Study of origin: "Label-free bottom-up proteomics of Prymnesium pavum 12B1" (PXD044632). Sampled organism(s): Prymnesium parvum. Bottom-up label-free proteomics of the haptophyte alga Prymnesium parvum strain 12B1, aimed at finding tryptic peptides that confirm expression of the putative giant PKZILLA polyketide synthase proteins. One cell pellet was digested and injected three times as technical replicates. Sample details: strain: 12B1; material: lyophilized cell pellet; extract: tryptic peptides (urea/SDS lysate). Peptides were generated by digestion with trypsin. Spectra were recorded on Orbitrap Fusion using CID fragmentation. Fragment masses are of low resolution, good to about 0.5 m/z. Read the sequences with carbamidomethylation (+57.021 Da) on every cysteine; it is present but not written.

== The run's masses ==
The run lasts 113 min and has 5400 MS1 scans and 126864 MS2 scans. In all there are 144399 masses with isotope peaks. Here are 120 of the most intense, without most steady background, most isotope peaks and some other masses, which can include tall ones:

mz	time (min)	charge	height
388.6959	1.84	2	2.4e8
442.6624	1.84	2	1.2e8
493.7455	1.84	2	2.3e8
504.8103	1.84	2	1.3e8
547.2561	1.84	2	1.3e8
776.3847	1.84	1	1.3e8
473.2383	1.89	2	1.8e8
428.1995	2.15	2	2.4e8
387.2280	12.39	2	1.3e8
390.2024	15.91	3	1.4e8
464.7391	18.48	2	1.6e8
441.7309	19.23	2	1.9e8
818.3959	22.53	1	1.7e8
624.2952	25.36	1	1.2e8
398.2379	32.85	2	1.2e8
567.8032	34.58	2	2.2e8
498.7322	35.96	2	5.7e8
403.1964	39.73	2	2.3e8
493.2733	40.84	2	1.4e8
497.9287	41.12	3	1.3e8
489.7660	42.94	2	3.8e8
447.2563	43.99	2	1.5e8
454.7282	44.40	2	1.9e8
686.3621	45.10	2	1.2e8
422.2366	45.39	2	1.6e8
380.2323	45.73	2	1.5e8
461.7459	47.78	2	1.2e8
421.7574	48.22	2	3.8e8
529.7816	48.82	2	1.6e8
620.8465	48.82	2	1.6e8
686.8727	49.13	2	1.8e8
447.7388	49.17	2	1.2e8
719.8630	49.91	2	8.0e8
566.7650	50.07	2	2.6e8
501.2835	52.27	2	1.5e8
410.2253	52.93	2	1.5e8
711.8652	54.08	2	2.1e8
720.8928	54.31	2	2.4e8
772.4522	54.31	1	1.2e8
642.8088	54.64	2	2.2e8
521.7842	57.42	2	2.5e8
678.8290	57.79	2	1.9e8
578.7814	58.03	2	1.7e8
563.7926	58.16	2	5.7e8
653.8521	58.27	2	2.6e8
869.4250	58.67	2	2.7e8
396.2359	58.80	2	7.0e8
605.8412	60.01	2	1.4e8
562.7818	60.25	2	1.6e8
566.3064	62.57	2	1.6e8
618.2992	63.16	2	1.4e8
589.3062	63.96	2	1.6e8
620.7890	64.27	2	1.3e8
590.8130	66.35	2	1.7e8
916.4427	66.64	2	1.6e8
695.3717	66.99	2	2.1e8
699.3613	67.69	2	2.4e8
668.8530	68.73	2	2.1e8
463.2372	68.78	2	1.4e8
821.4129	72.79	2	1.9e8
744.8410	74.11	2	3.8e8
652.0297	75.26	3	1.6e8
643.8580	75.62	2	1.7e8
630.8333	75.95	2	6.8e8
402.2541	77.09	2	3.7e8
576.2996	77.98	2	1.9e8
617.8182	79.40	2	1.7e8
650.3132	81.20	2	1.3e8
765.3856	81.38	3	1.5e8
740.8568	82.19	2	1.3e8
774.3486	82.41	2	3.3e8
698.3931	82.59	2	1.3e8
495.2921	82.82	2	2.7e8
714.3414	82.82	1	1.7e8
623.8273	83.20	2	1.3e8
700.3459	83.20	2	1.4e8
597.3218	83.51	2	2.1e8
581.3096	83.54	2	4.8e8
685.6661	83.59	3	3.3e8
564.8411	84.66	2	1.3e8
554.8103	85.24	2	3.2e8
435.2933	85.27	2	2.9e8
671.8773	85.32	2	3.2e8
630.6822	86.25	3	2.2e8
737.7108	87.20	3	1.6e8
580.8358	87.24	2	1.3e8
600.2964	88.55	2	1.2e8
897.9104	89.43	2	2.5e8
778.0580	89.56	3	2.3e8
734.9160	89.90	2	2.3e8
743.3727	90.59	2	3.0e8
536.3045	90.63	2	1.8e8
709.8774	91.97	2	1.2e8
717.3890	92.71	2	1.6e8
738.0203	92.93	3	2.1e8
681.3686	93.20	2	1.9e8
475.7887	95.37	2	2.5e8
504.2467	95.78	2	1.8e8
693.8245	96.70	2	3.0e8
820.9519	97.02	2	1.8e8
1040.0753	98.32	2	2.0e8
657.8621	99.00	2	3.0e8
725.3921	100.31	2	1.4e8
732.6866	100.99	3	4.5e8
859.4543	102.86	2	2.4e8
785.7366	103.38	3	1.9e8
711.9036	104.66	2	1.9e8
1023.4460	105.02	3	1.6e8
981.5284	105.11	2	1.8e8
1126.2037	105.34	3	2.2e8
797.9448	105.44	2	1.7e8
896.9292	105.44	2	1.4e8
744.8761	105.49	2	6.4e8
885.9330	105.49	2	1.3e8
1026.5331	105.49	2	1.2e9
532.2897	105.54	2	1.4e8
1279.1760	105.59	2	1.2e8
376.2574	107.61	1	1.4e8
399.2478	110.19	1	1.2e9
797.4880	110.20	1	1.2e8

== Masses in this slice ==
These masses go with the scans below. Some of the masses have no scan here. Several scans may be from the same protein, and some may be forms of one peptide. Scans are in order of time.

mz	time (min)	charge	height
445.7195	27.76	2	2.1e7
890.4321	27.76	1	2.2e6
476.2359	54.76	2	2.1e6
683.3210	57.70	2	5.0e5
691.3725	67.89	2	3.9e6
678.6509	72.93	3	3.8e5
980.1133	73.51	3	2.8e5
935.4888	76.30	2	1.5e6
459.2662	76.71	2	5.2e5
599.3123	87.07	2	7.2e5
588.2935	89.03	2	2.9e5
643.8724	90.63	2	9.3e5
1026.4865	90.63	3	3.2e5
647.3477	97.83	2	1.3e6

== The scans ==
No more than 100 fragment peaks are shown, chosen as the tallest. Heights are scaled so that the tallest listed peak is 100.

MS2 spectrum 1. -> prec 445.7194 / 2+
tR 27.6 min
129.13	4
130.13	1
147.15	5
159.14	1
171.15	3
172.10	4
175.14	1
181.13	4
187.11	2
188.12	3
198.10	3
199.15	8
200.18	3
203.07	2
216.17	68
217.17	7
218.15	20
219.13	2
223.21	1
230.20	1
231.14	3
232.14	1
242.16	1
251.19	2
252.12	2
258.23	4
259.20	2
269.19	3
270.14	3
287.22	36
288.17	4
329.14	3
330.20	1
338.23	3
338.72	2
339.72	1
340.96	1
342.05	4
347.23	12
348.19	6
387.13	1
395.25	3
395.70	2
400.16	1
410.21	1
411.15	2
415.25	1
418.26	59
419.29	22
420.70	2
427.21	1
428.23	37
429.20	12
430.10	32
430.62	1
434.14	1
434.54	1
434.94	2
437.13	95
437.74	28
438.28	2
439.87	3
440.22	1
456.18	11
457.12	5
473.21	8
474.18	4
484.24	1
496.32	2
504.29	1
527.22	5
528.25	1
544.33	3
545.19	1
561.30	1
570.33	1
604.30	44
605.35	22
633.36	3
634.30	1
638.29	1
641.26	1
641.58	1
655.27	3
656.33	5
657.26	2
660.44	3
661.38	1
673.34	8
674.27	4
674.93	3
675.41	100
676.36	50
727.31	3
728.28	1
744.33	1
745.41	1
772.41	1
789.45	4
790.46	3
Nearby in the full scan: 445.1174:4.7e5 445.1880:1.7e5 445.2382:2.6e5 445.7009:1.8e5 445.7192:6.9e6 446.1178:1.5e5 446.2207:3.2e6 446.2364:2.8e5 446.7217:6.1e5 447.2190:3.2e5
Putative IDs:
1) TNAWAEAK	99%
Annotation:
129.13 → y1-H2O
147.15 → y1
188.12 → a2
198.10 → b2-H2O
199.15 → b2-NH3
216.17 → b2
218.15 → y2
269.19 → b3-H2O
287.22 → b3
338.23 → y6++
347.23 → y3
395.25 → y7++
418.26 → y4
419.29 → y4 13C
437.13 → prec-H2O++
456.18 → b4-NH3
473.21 → b4
474.18 → b4 13C
527.22 → b5-NH3
528.25 → b5-NH3 13C
544.33 → b5
545.19 → b5 13C
604.30 → y5
605.35 → y5 13C
655.27 → b6-H2O
656.33 → b6-NH3
657.26 → b6-NH3 13C
673.34 → b6
675.41 → y6
676.36 → y6 13C
727.31 → b7-NH3
728.28 → b7-NH3 13C
789.45 → y7
790.46 → y7 13C

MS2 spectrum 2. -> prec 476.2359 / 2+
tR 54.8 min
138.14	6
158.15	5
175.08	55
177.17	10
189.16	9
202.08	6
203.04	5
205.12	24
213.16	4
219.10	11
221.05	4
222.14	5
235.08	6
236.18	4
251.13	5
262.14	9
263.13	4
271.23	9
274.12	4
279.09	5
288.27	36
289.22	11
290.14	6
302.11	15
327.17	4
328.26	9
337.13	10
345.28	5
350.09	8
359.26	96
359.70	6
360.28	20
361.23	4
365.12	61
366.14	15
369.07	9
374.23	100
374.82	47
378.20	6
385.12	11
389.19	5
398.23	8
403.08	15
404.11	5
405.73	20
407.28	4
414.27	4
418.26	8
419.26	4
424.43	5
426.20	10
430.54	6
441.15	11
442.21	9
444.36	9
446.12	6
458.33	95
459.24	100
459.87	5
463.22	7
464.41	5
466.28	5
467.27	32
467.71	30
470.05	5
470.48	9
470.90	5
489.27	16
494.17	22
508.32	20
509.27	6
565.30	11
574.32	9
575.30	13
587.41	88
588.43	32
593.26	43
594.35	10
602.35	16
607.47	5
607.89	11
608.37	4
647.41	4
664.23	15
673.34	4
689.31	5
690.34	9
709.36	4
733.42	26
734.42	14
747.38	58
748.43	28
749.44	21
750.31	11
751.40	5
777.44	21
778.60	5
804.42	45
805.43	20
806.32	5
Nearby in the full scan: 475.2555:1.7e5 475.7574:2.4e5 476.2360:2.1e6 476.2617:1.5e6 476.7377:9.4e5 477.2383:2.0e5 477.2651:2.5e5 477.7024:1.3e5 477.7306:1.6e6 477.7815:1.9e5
Putative IDs:
1) FGCEVALR	99%
Annotation:
158.15 → y1-NH3
175.08 → y1
177.17 → a2
205.12 → b2
271.23 → y2-NH3
288.27 → y2
337.13 → a3
359.26 → y3
365.12 → b3
366.14 → b3 13C
374.23 → y6++
458.33 → y4
467.27 → prec-H2O++
494.17 → b4
565.30 → a5
575.30 → b5-H2O
587.41 → y5
588.43 → y5 13C
593.26 → b5
594.35 → b5 13C
664.23 → b6
747.38 → y6
748.43 → y6 13C
777.44 → b7
778.60 → b7 13C
804.42 → y7
805.43 → y7 13C

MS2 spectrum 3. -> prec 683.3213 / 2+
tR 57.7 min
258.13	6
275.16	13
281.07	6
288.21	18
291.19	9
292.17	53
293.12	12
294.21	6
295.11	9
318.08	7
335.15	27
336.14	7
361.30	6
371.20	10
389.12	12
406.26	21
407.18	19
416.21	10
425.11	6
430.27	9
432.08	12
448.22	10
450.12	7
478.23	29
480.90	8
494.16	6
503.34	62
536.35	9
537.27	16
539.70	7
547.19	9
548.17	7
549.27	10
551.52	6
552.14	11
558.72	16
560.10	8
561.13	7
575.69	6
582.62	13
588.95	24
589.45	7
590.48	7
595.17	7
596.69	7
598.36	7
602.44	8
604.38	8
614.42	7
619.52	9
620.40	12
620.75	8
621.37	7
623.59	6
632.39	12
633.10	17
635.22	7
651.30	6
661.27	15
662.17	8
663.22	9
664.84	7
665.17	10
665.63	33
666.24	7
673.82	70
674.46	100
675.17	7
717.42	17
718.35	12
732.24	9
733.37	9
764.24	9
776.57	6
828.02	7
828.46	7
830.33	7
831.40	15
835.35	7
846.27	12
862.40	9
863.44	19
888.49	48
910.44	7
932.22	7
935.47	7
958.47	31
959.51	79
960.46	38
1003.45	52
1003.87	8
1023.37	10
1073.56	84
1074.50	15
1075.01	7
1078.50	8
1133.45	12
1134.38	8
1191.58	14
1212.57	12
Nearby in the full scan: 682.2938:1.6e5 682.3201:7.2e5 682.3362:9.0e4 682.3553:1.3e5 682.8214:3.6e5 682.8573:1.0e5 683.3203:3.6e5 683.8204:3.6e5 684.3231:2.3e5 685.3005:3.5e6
Putative IDs:
1) TGGFDGNDVSQIR	99%
Annotation:
288.21 → y2
335.15 → a4
416.21 → y3 or y7++
478.23 → b5
503.34 → y4
602.44 → y5
604.38 → y11++
633.10 → y12++
674.46 → prec-H2O++
717.42 → y6
764.24 → b8
831.40 → y7
835.35 → a9
846.27 → b9-NH3
863.44 → b9
888.49 → y8
1003.45 → y9
1078.50 → b11
1191.58 → b12

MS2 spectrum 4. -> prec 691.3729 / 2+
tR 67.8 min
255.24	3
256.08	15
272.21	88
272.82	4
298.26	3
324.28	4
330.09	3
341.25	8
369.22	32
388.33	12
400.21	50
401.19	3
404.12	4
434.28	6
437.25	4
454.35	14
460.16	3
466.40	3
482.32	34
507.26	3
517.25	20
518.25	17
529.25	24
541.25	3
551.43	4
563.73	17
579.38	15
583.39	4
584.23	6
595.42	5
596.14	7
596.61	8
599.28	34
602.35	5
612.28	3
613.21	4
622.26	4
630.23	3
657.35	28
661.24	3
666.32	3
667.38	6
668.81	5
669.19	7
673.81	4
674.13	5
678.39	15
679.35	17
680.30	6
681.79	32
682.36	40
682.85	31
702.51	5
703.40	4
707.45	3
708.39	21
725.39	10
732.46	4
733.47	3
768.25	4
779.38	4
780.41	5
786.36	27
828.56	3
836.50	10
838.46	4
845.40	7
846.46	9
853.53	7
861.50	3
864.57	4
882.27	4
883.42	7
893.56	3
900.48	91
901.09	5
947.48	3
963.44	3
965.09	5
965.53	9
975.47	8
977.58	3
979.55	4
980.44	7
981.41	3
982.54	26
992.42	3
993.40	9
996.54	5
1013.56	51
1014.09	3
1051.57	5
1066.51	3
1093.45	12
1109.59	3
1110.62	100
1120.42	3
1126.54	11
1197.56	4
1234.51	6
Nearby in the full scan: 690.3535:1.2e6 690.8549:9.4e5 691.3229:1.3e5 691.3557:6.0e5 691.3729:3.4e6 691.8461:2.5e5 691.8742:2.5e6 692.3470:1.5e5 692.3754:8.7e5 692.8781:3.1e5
Putative IDs:
1) ALALLNEQEQPR	99%
Annotation:
255.24 → y2-NH3
256.08 → b3
272.21 → y2
341.25 → a4
369.22 → b4
400.21 → y3
401.19 → y3 13C
454.35 → a5
482.32 → b5
529.25 → y4
563.73 → y9++
579.38 → b6-NH3
599.28 → y10++
657.35 → y5
682.36 → prec-H2O++
707.45 → b7-H2O
708.39 → b7-NH3
725.39 → b7
786.36 → y6
836.50 → b8-NH3
853.53 → b8
883.42 → y7-NH3
900.48 → y7
965.53 → b9-NH3
982.54 → b9
996.54 → y8-NH3
1013.56 → y8
1109.59 → y9-NH3
1110.62 → b10
1126.54 → y9
1197.56 → y10

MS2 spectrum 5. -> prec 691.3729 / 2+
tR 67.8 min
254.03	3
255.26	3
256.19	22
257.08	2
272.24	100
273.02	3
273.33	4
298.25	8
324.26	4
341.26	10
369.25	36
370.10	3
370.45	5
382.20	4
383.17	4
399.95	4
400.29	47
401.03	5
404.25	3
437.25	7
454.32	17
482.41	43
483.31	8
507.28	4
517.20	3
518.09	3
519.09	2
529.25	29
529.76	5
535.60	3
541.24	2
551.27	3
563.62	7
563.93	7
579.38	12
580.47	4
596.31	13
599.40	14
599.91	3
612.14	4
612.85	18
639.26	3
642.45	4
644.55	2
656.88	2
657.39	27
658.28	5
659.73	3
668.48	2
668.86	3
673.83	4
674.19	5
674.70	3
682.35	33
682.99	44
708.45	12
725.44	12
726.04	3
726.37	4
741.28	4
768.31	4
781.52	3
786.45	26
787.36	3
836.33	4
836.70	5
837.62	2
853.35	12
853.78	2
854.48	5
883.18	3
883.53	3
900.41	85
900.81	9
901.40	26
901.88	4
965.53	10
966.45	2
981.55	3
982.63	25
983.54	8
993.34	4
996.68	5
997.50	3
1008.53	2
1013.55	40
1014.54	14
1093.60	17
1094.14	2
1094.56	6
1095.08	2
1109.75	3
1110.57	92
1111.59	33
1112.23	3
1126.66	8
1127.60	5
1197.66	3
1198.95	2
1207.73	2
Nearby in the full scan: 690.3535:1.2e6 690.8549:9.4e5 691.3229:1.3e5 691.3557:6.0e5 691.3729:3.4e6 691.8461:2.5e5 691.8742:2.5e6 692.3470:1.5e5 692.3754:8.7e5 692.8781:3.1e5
The same precursor as scan 4 and at about the same time. The peaks in common include scan 4's y4, y5, y6, y7, y8, y9, y10 and y10++.
Putative IDs:
1) ALALLNEQEQPR	99%
Annotation:
256.19 → b3
272.24 → y2
341.26 → a4
369.25 → b4
370.10 → b4 13C
382.20 → y3-H2O
400.29 → y3
454.32 → a5
482.41 → b5
483.31 → b5 13C
529.25 → y4
579.38 → b6-NH3
580.47 → b6-NH3 13C
596.31 → b6
599.40 → y10++
657.39 → y5
658.28 → y5 13C
682.35 → prec-H2O++
708.45 → b7-NH3
725.44 → b7
786.45 → y6
787.36 → y6 13C
900.41 → y7
965.53 → b9-NH3
966.45 → b9-NH3 13C
982.63 → b9
983.54 → b9 13C
1013.55 → y8
1014.54 → y8 13C
1093.60 → b10-NH3
1110.57 → b10
1111.59 → b10 13C
1126.66 → y9
1127.60 → y9 13C
1197.66 → y10
1207.73 → b11

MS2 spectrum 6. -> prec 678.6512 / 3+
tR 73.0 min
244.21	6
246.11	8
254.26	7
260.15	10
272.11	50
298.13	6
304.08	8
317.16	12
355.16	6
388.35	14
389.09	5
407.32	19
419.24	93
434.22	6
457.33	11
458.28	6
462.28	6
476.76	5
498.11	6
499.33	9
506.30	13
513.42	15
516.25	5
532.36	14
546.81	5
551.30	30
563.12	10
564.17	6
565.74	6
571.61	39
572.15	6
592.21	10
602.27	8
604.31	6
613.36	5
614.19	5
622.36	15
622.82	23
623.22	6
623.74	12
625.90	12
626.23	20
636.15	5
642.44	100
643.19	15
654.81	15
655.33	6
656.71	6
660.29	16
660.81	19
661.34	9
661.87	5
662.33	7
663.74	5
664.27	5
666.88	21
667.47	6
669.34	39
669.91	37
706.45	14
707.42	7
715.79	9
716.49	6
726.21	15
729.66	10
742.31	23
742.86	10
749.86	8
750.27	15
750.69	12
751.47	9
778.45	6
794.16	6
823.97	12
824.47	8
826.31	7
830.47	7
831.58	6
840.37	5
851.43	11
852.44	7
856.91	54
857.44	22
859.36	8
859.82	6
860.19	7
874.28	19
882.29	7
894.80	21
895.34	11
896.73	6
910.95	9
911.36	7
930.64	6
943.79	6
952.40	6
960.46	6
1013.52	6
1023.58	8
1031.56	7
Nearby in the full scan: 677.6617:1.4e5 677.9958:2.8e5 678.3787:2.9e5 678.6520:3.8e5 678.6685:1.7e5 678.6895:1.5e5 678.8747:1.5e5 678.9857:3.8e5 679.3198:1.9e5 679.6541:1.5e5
Putative IDs:
1) AALHDAFPEACTAGAYAAAR	99%
Annotation:
246.11 → y2
317.16 → y3
388.35 → y4
506.30 → y10++
551.30 → y5
592.21 → b11++
622.36 → y6
654.81 → y13++
669.34 → b13-H2O++
726.21 → b7
742.31 → b15++
750.27 → y8
823.97 → b16++
851.43 → y9
852.44 → y9 13C
859.36 → b17++
894.80 → b18++
952.40 → b9
1023.58 → b10

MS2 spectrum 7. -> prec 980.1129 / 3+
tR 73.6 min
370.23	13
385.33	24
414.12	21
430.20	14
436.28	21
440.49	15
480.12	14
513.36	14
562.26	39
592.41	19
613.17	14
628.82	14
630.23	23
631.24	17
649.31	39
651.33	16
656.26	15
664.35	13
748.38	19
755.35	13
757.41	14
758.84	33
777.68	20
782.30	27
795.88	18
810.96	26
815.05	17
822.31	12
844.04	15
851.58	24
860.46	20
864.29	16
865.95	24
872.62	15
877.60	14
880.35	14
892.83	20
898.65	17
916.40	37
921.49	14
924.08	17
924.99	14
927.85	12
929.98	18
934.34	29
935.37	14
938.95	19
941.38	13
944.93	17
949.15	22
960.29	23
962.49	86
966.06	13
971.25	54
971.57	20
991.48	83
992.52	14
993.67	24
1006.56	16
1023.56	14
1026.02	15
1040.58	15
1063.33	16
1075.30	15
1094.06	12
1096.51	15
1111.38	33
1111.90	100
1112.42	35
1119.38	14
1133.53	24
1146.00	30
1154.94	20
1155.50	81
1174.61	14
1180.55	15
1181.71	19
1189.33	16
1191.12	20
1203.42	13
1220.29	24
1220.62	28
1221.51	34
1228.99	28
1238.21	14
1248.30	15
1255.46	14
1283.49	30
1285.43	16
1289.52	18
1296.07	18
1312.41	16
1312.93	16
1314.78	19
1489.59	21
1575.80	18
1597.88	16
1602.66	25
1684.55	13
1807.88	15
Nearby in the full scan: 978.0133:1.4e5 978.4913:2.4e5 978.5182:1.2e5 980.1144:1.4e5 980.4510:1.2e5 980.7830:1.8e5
Putative IDs:
1) SEVNEASPSPEGVGHAAVSAAGGEVSGGSEGR	99%
Annotation:
430.20 → b4
562.26 → y6
613.17 → b6-NH3
630.23 → b6
649.31 → y7
748.38 → y8
877.60 → y9
916.40 → y10-H2O
934.34 → y10
935.37 → y10 13C
938.95 → b20++
971.25 → y22++
991.48 → y11
992.52 → y11 13C
1063.33 → y24++
1111.90 → y25++
1133.53 → y13
1146.00 → b25++
1155.50 → y26++
1189.33 → b26++
1220.62 → y14
1255.46 → y28++ or a13
1283.49 → b13
1289.52 → b29++
1312.41 → y29++

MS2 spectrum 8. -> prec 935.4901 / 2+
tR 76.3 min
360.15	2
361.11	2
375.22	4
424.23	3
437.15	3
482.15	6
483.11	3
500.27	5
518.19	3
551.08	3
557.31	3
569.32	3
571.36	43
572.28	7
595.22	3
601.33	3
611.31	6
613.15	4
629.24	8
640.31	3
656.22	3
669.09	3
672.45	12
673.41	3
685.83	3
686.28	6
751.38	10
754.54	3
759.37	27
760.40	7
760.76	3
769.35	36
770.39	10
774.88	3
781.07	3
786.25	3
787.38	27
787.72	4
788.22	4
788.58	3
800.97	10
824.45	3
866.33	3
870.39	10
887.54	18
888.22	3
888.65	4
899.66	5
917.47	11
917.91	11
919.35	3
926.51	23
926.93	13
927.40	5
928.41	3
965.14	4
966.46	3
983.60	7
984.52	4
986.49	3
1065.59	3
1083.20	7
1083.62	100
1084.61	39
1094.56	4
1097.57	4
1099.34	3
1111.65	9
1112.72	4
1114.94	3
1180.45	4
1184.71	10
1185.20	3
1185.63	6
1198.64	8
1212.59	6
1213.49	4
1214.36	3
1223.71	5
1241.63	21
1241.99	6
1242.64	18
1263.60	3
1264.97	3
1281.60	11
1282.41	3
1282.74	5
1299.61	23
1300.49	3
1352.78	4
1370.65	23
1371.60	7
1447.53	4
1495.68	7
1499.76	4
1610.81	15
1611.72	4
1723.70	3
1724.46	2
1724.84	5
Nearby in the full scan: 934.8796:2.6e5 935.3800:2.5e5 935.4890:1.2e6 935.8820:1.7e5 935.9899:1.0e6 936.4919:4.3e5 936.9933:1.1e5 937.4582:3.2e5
Putative IDs:
1) LGVTEEGTPVQSTPVDLK	99%
Annotation:
375.22 → y3
500.27 → b5
571.36 → y5
572.28 → y5 13C
601.33 → a6
611.31 → b6-H2O
629.24 → b6
672.45 → y6
673.41 → y6 13C
685.83 → y13++
686.28 → b7
759.37 → y7 or a8
769.35 → b8-H2O
770.39 → b8-H2O 13C
787.38 → b8
800.97 → y15++
887.54 → y8
926.51 → prec-H2O++
983.60 → b10
984.52 → b10 13C
986.49 → y9
1065.59 → y10-H2O
1083.62 → y10
1084.61 → y10 13C
1094.56 → b11-NH3
1111.65 → b11
1112.72 → b11 13C
1184.71 → y11
1198.64 → b12
1223.71 → y12-H2O
1241.63 → y12
1281.60 → b13-H2O
1282.41 → b13-H2O 13C
1299.61 → b13
1300.49 → b13 13C
1352.78 → y13-H2O
1370.65 → y13
1371.60 → y13 13C
1495.68 → b15
1499.76 → y14
1610.81 → b16
1611.72 → b16 13C

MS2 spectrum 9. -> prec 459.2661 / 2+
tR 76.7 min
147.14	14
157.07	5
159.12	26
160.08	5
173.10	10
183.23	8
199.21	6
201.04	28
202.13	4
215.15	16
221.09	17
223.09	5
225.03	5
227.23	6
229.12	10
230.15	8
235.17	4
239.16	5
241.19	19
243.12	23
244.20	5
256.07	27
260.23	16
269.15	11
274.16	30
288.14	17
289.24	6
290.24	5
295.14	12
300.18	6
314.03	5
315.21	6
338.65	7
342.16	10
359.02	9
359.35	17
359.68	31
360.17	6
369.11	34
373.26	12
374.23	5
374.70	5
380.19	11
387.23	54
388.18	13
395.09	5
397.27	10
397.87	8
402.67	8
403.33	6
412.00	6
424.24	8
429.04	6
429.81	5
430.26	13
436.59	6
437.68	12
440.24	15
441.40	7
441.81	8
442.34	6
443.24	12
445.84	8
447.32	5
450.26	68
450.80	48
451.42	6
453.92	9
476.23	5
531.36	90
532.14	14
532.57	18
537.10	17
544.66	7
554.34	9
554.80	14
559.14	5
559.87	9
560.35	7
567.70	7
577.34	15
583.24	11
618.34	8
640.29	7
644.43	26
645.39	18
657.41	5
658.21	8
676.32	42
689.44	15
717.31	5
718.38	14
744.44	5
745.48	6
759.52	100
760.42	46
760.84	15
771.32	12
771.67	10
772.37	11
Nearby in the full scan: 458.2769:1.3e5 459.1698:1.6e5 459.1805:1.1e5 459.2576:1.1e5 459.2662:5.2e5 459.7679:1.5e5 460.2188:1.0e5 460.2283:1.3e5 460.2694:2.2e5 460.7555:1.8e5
Putative IDs:
1) ASDIASLLK	99%
Annotation:
147.14 → y1
159.12 → b2
256.07 → b3-H2O
260.23 → y2
274.16 → b3
373.26 → y3
387.23 → b4
388.18 → b4 13C
440.24 → b5-H2O
450.26 → prec-H2O++
531.36 → y5
640.29 → b7-H2O
644.43 → y6
759.52 → y7
760.42 → y7 13C

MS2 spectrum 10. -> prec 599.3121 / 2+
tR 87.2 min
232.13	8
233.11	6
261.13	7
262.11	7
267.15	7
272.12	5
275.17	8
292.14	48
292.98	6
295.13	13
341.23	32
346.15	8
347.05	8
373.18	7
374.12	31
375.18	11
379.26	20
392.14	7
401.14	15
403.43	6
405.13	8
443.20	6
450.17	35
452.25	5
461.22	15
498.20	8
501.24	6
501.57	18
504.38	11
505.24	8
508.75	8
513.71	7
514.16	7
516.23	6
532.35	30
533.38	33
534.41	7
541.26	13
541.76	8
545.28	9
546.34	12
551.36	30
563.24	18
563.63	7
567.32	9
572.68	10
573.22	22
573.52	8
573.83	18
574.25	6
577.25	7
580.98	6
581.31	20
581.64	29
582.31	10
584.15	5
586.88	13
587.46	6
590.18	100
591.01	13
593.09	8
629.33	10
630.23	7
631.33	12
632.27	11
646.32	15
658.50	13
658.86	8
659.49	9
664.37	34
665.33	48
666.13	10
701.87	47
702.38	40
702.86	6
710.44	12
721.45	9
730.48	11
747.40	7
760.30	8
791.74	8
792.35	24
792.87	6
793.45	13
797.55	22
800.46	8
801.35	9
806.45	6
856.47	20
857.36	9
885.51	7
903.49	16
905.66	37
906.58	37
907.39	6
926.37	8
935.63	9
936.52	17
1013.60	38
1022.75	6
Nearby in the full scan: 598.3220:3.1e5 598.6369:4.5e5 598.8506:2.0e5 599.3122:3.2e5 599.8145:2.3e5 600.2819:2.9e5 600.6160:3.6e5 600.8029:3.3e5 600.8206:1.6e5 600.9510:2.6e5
Putative IDs:
1) LASESFIAFGR	99%
Annotation:
232.13 → y2
272.12 → b3
373.18 → a4
379.26 → y3
401.14 → b4
450.17 → y4
546.34 → y5-NH3
563.24 → y5
590.18 → prec-H2O++
710.44 → y6
730.48 → b7-H2O
797.55 → y7
926.37 → y8
1013.60 → y9

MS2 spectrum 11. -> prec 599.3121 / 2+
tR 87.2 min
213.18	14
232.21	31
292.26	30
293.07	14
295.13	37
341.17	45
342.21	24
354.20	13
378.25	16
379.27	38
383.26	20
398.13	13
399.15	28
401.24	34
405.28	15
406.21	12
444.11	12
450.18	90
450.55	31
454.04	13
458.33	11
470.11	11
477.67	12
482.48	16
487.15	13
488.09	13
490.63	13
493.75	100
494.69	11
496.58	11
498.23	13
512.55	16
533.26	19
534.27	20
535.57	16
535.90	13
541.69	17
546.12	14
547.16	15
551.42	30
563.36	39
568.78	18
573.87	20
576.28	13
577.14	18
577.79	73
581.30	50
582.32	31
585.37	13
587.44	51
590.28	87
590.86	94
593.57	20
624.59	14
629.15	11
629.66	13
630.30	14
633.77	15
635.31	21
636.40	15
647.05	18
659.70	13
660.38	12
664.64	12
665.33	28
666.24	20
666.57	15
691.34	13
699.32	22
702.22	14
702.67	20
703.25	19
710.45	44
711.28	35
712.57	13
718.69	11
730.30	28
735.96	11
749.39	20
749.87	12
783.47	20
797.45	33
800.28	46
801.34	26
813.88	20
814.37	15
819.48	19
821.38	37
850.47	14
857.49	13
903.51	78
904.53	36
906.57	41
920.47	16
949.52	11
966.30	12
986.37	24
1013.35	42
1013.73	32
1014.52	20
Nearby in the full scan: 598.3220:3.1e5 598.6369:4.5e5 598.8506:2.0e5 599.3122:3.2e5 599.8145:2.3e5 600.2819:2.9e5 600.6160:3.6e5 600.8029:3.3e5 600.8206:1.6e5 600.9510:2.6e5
The same precursor as scan 10 and at about the same time. The peaks in common include that scan's b4, y2, y3, y4, y5, y6, y7 and y9.
Putative IDs:
1) LASESFIAFGR	99%
Annotation:
232.21 → y2
379.27 → y3
383.26 → b4-H2O
401.24 → b4
450.18 → y4
563.36 → y5
590.28 → prec-H2O++
635.31 → b6
710.45 → y6
797.45 → y7
819.48 → b8
1013.35 → y9

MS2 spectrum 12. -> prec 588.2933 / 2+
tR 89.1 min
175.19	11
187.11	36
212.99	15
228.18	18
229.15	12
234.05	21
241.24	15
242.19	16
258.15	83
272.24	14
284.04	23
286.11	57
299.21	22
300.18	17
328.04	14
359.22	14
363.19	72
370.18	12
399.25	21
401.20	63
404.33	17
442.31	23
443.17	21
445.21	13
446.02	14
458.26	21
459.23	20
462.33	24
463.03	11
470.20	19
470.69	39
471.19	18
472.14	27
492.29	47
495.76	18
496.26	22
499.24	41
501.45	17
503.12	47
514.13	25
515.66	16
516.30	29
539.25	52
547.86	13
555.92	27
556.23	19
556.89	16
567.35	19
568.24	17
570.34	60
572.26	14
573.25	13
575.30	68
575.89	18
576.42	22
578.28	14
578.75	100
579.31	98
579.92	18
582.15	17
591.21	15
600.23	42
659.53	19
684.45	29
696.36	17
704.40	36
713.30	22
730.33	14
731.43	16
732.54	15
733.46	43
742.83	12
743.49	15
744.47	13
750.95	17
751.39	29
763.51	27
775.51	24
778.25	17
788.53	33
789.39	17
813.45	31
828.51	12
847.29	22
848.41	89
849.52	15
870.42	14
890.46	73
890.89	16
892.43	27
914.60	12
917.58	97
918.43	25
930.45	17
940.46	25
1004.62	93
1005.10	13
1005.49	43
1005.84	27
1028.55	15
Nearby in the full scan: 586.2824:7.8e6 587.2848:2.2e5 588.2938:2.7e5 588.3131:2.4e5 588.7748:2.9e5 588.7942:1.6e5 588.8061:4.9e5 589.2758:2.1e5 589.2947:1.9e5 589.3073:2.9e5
Putative IDs:
1) VWDAIVEGMR	99%
Annotation:
175.19 → y1
258.15 → a2
286.11 → b2
363.19 → y3
401.20 → b3
472.14 → b4
492.29 → y4
539.25 → y9++
567.35 → b5-H2O
579.31 → prec-H2O++
684.45 → b6
704.40 → y6
775.51 → y7
813.45 → b7
870.42 → b8
890.46 → y8

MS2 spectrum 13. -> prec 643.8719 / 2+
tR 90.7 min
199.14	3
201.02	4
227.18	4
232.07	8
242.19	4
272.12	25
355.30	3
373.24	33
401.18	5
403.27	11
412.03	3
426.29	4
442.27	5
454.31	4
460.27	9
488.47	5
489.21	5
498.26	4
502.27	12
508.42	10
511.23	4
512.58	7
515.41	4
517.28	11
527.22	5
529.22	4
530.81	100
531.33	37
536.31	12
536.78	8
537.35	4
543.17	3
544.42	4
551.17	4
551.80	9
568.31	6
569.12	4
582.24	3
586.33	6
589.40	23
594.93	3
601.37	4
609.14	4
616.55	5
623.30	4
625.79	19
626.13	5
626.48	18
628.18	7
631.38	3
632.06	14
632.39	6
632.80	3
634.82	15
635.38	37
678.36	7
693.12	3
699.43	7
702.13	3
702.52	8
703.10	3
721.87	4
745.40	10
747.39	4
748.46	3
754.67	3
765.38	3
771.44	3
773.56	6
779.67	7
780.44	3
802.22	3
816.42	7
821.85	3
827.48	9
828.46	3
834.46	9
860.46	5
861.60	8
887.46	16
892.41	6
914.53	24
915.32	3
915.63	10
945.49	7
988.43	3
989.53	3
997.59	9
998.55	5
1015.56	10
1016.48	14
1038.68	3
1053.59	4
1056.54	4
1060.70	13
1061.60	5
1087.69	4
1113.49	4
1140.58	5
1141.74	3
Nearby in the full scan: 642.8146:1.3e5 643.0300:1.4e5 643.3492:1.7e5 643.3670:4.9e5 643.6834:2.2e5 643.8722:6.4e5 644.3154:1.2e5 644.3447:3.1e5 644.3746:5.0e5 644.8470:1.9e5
Putative IDs:
1) LLPAITFASTPR	99%
Annotation:
199.14 → a2
227.18 → b2
272.12 → y2
373.24 → y3
442.27 → y4-H2O
460.27 → y4
508.42 → b5
530.81 → y10++
531.33 → y5
634.82 → prec-H2O++
678.36 → y6
827.48 → b8
828.46 → b8 13C
914.53 → b9
945.49 → y9-H2O
997.59 → b10-H2O
998.55 → b10-H2O 13C
1015.56 → b10
1060.70 → y10
1061.60 → y10 13C

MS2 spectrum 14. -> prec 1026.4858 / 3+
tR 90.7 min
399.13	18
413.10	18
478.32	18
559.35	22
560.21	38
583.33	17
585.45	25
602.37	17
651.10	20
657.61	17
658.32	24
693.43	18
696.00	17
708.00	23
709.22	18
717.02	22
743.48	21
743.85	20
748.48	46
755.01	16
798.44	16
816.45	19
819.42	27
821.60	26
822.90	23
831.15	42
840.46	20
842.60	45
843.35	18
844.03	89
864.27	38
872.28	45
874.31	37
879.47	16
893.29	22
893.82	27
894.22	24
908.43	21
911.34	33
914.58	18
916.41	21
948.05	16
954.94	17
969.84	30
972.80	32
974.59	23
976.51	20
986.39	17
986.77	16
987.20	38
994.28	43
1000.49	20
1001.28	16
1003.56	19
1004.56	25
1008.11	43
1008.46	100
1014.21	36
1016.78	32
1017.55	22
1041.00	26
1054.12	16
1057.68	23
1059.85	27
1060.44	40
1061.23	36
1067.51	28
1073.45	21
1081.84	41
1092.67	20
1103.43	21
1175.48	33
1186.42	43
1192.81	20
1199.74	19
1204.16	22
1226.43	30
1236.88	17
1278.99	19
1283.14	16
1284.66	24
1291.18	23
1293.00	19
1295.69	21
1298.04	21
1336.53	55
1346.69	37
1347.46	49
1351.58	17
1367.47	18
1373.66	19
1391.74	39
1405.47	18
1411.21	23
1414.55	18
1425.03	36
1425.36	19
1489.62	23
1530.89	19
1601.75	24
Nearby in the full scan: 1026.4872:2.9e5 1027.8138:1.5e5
Putative IDs:
1) NIGVQGTGAVVAAPDPNTPGGSYYYHWER via the M+1 peak	90%
Annotation:
602.37 → y8++
708.00 → y11++
798.44 → b9
864.27 → y14++
879.47 → b10-H2O
969.84 → y16++
1041.00 → y18++
1067.51 → b12
1175.48 → y21++
1204.16 → y22++
1283.14 → y24++
1347.46 → y25++
1414.55 → y11
1425.03 → y27++

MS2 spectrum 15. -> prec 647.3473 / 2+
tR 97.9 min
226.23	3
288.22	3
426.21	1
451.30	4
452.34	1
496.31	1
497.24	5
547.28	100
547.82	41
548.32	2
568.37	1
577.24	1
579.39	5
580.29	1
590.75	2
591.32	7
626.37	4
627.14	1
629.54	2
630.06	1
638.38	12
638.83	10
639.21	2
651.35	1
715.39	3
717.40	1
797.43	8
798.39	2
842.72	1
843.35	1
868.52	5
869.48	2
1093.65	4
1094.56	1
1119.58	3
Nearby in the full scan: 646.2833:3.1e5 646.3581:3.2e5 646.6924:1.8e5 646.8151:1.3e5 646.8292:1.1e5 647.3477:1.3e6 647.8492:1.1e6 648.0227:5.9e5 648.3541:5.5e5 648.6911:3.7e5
Putative IDs:
1) LSPQAFAQYLR	99%
Annotation:
288.22 → y2
426.21 → b4
451.30 → y3
452.34 → y3 13C
497.24 → b5
547.28 → y9++
579.39 → y4
580.29 → y4 13C
590.75 → y10++
626.37 → b6-H2O
638.38 → prec-H2O++
715.39 → b7
797.43 → y6
798.39 → y6 13C
868.52 → y7
869.48 → y7 13C
1093.65 → y9
1094.56 → y9 13C
1119.58 → b10

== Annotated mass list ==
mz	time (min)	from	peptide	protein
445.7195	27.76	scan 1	TNAWAEAK	Ribosomal protein L19 (A0AB34J593)
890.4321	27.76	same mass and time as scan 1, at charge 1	TNAWAEAK	Ribosomal protein L19 (A0AB34J593)
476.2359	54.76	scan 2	FGCEVALR	Uncharacterized protein (A0AB34IXJ8)
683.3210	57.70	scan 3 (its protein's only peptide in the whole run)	TGGFDGNDVSQIR	Peptidase M12A domain-containing protein (A0AB34IPT7) (rests on one peptide)
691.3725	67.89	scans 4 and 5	ALALLNEQEQPR	Uncharacterized protein (A0AB34IXJ8)
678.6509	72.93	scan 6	AALHDAFPEACTAGAYAAAR	Uncharacterized protein (A0AB34I9H3)
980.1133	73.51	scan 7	SEVNEASPSPEGVGHAAVSAAGGEVSGGSEGR	Uncharacterized protein (A0AB34I9H3)
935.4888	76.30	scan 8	LGVTEEGTPVQSTPVDLK	Uncharacterized protein (A0AB34I9H3)
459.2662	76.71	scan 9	ASDIASLLK	DNA-directed RNA polymerases I and III subunit RPAC1 (A0AB34JA30)
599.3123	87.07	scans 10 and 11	LASESFIAFGR	Uncharacterized protein (A0AB34I9H3)
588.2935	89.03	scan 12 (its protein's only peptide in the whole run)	VWDAIVEGMR	peptidylprolyl isomerase (A0AB34JD21) (rests on one peptide)
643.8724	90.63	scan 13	LLPAITFASTPR	DNA-directed RNA polymerases I and III subunit RPAC1 (A0AB34JA30)
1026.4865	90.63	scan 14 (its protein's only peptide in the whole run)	NIGVQGTGAVVAAPDPNTPGGSYYYHWER via the M+1 peak	glucan 1,4-alpha-glucosidase (A0AB34IUR5) (rests on one peptide)
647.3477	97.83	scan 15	LSPQAFAQYLR	Uncharacterized protein (A0AB34IXJ8)

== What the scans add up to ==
- Scans 2, 4, 5 and 15: 3 peptides of Uncharacterized protein (AB1Y20_004801, A0AB34IXJ8). These scans cover residues 108-115, 227-238 and 276-286 of its 352 residues.
- Scans 6, 7, 8, 10 and 11: 4 peptides of Uncharacterized protein (AB1Y20_016899, A0AB34I9H3). These scans cover residues 197-234, 430-461 and 515-525 of its 2313 residues.
- Scans 9 and 13: 2 peptides of DNA-directed RNA polymerases I and III subunit RPAC1 (AB1Y20_001886, A0AB34JA30). These scans cover residues 242-253 and 346-354 of its 365 residues.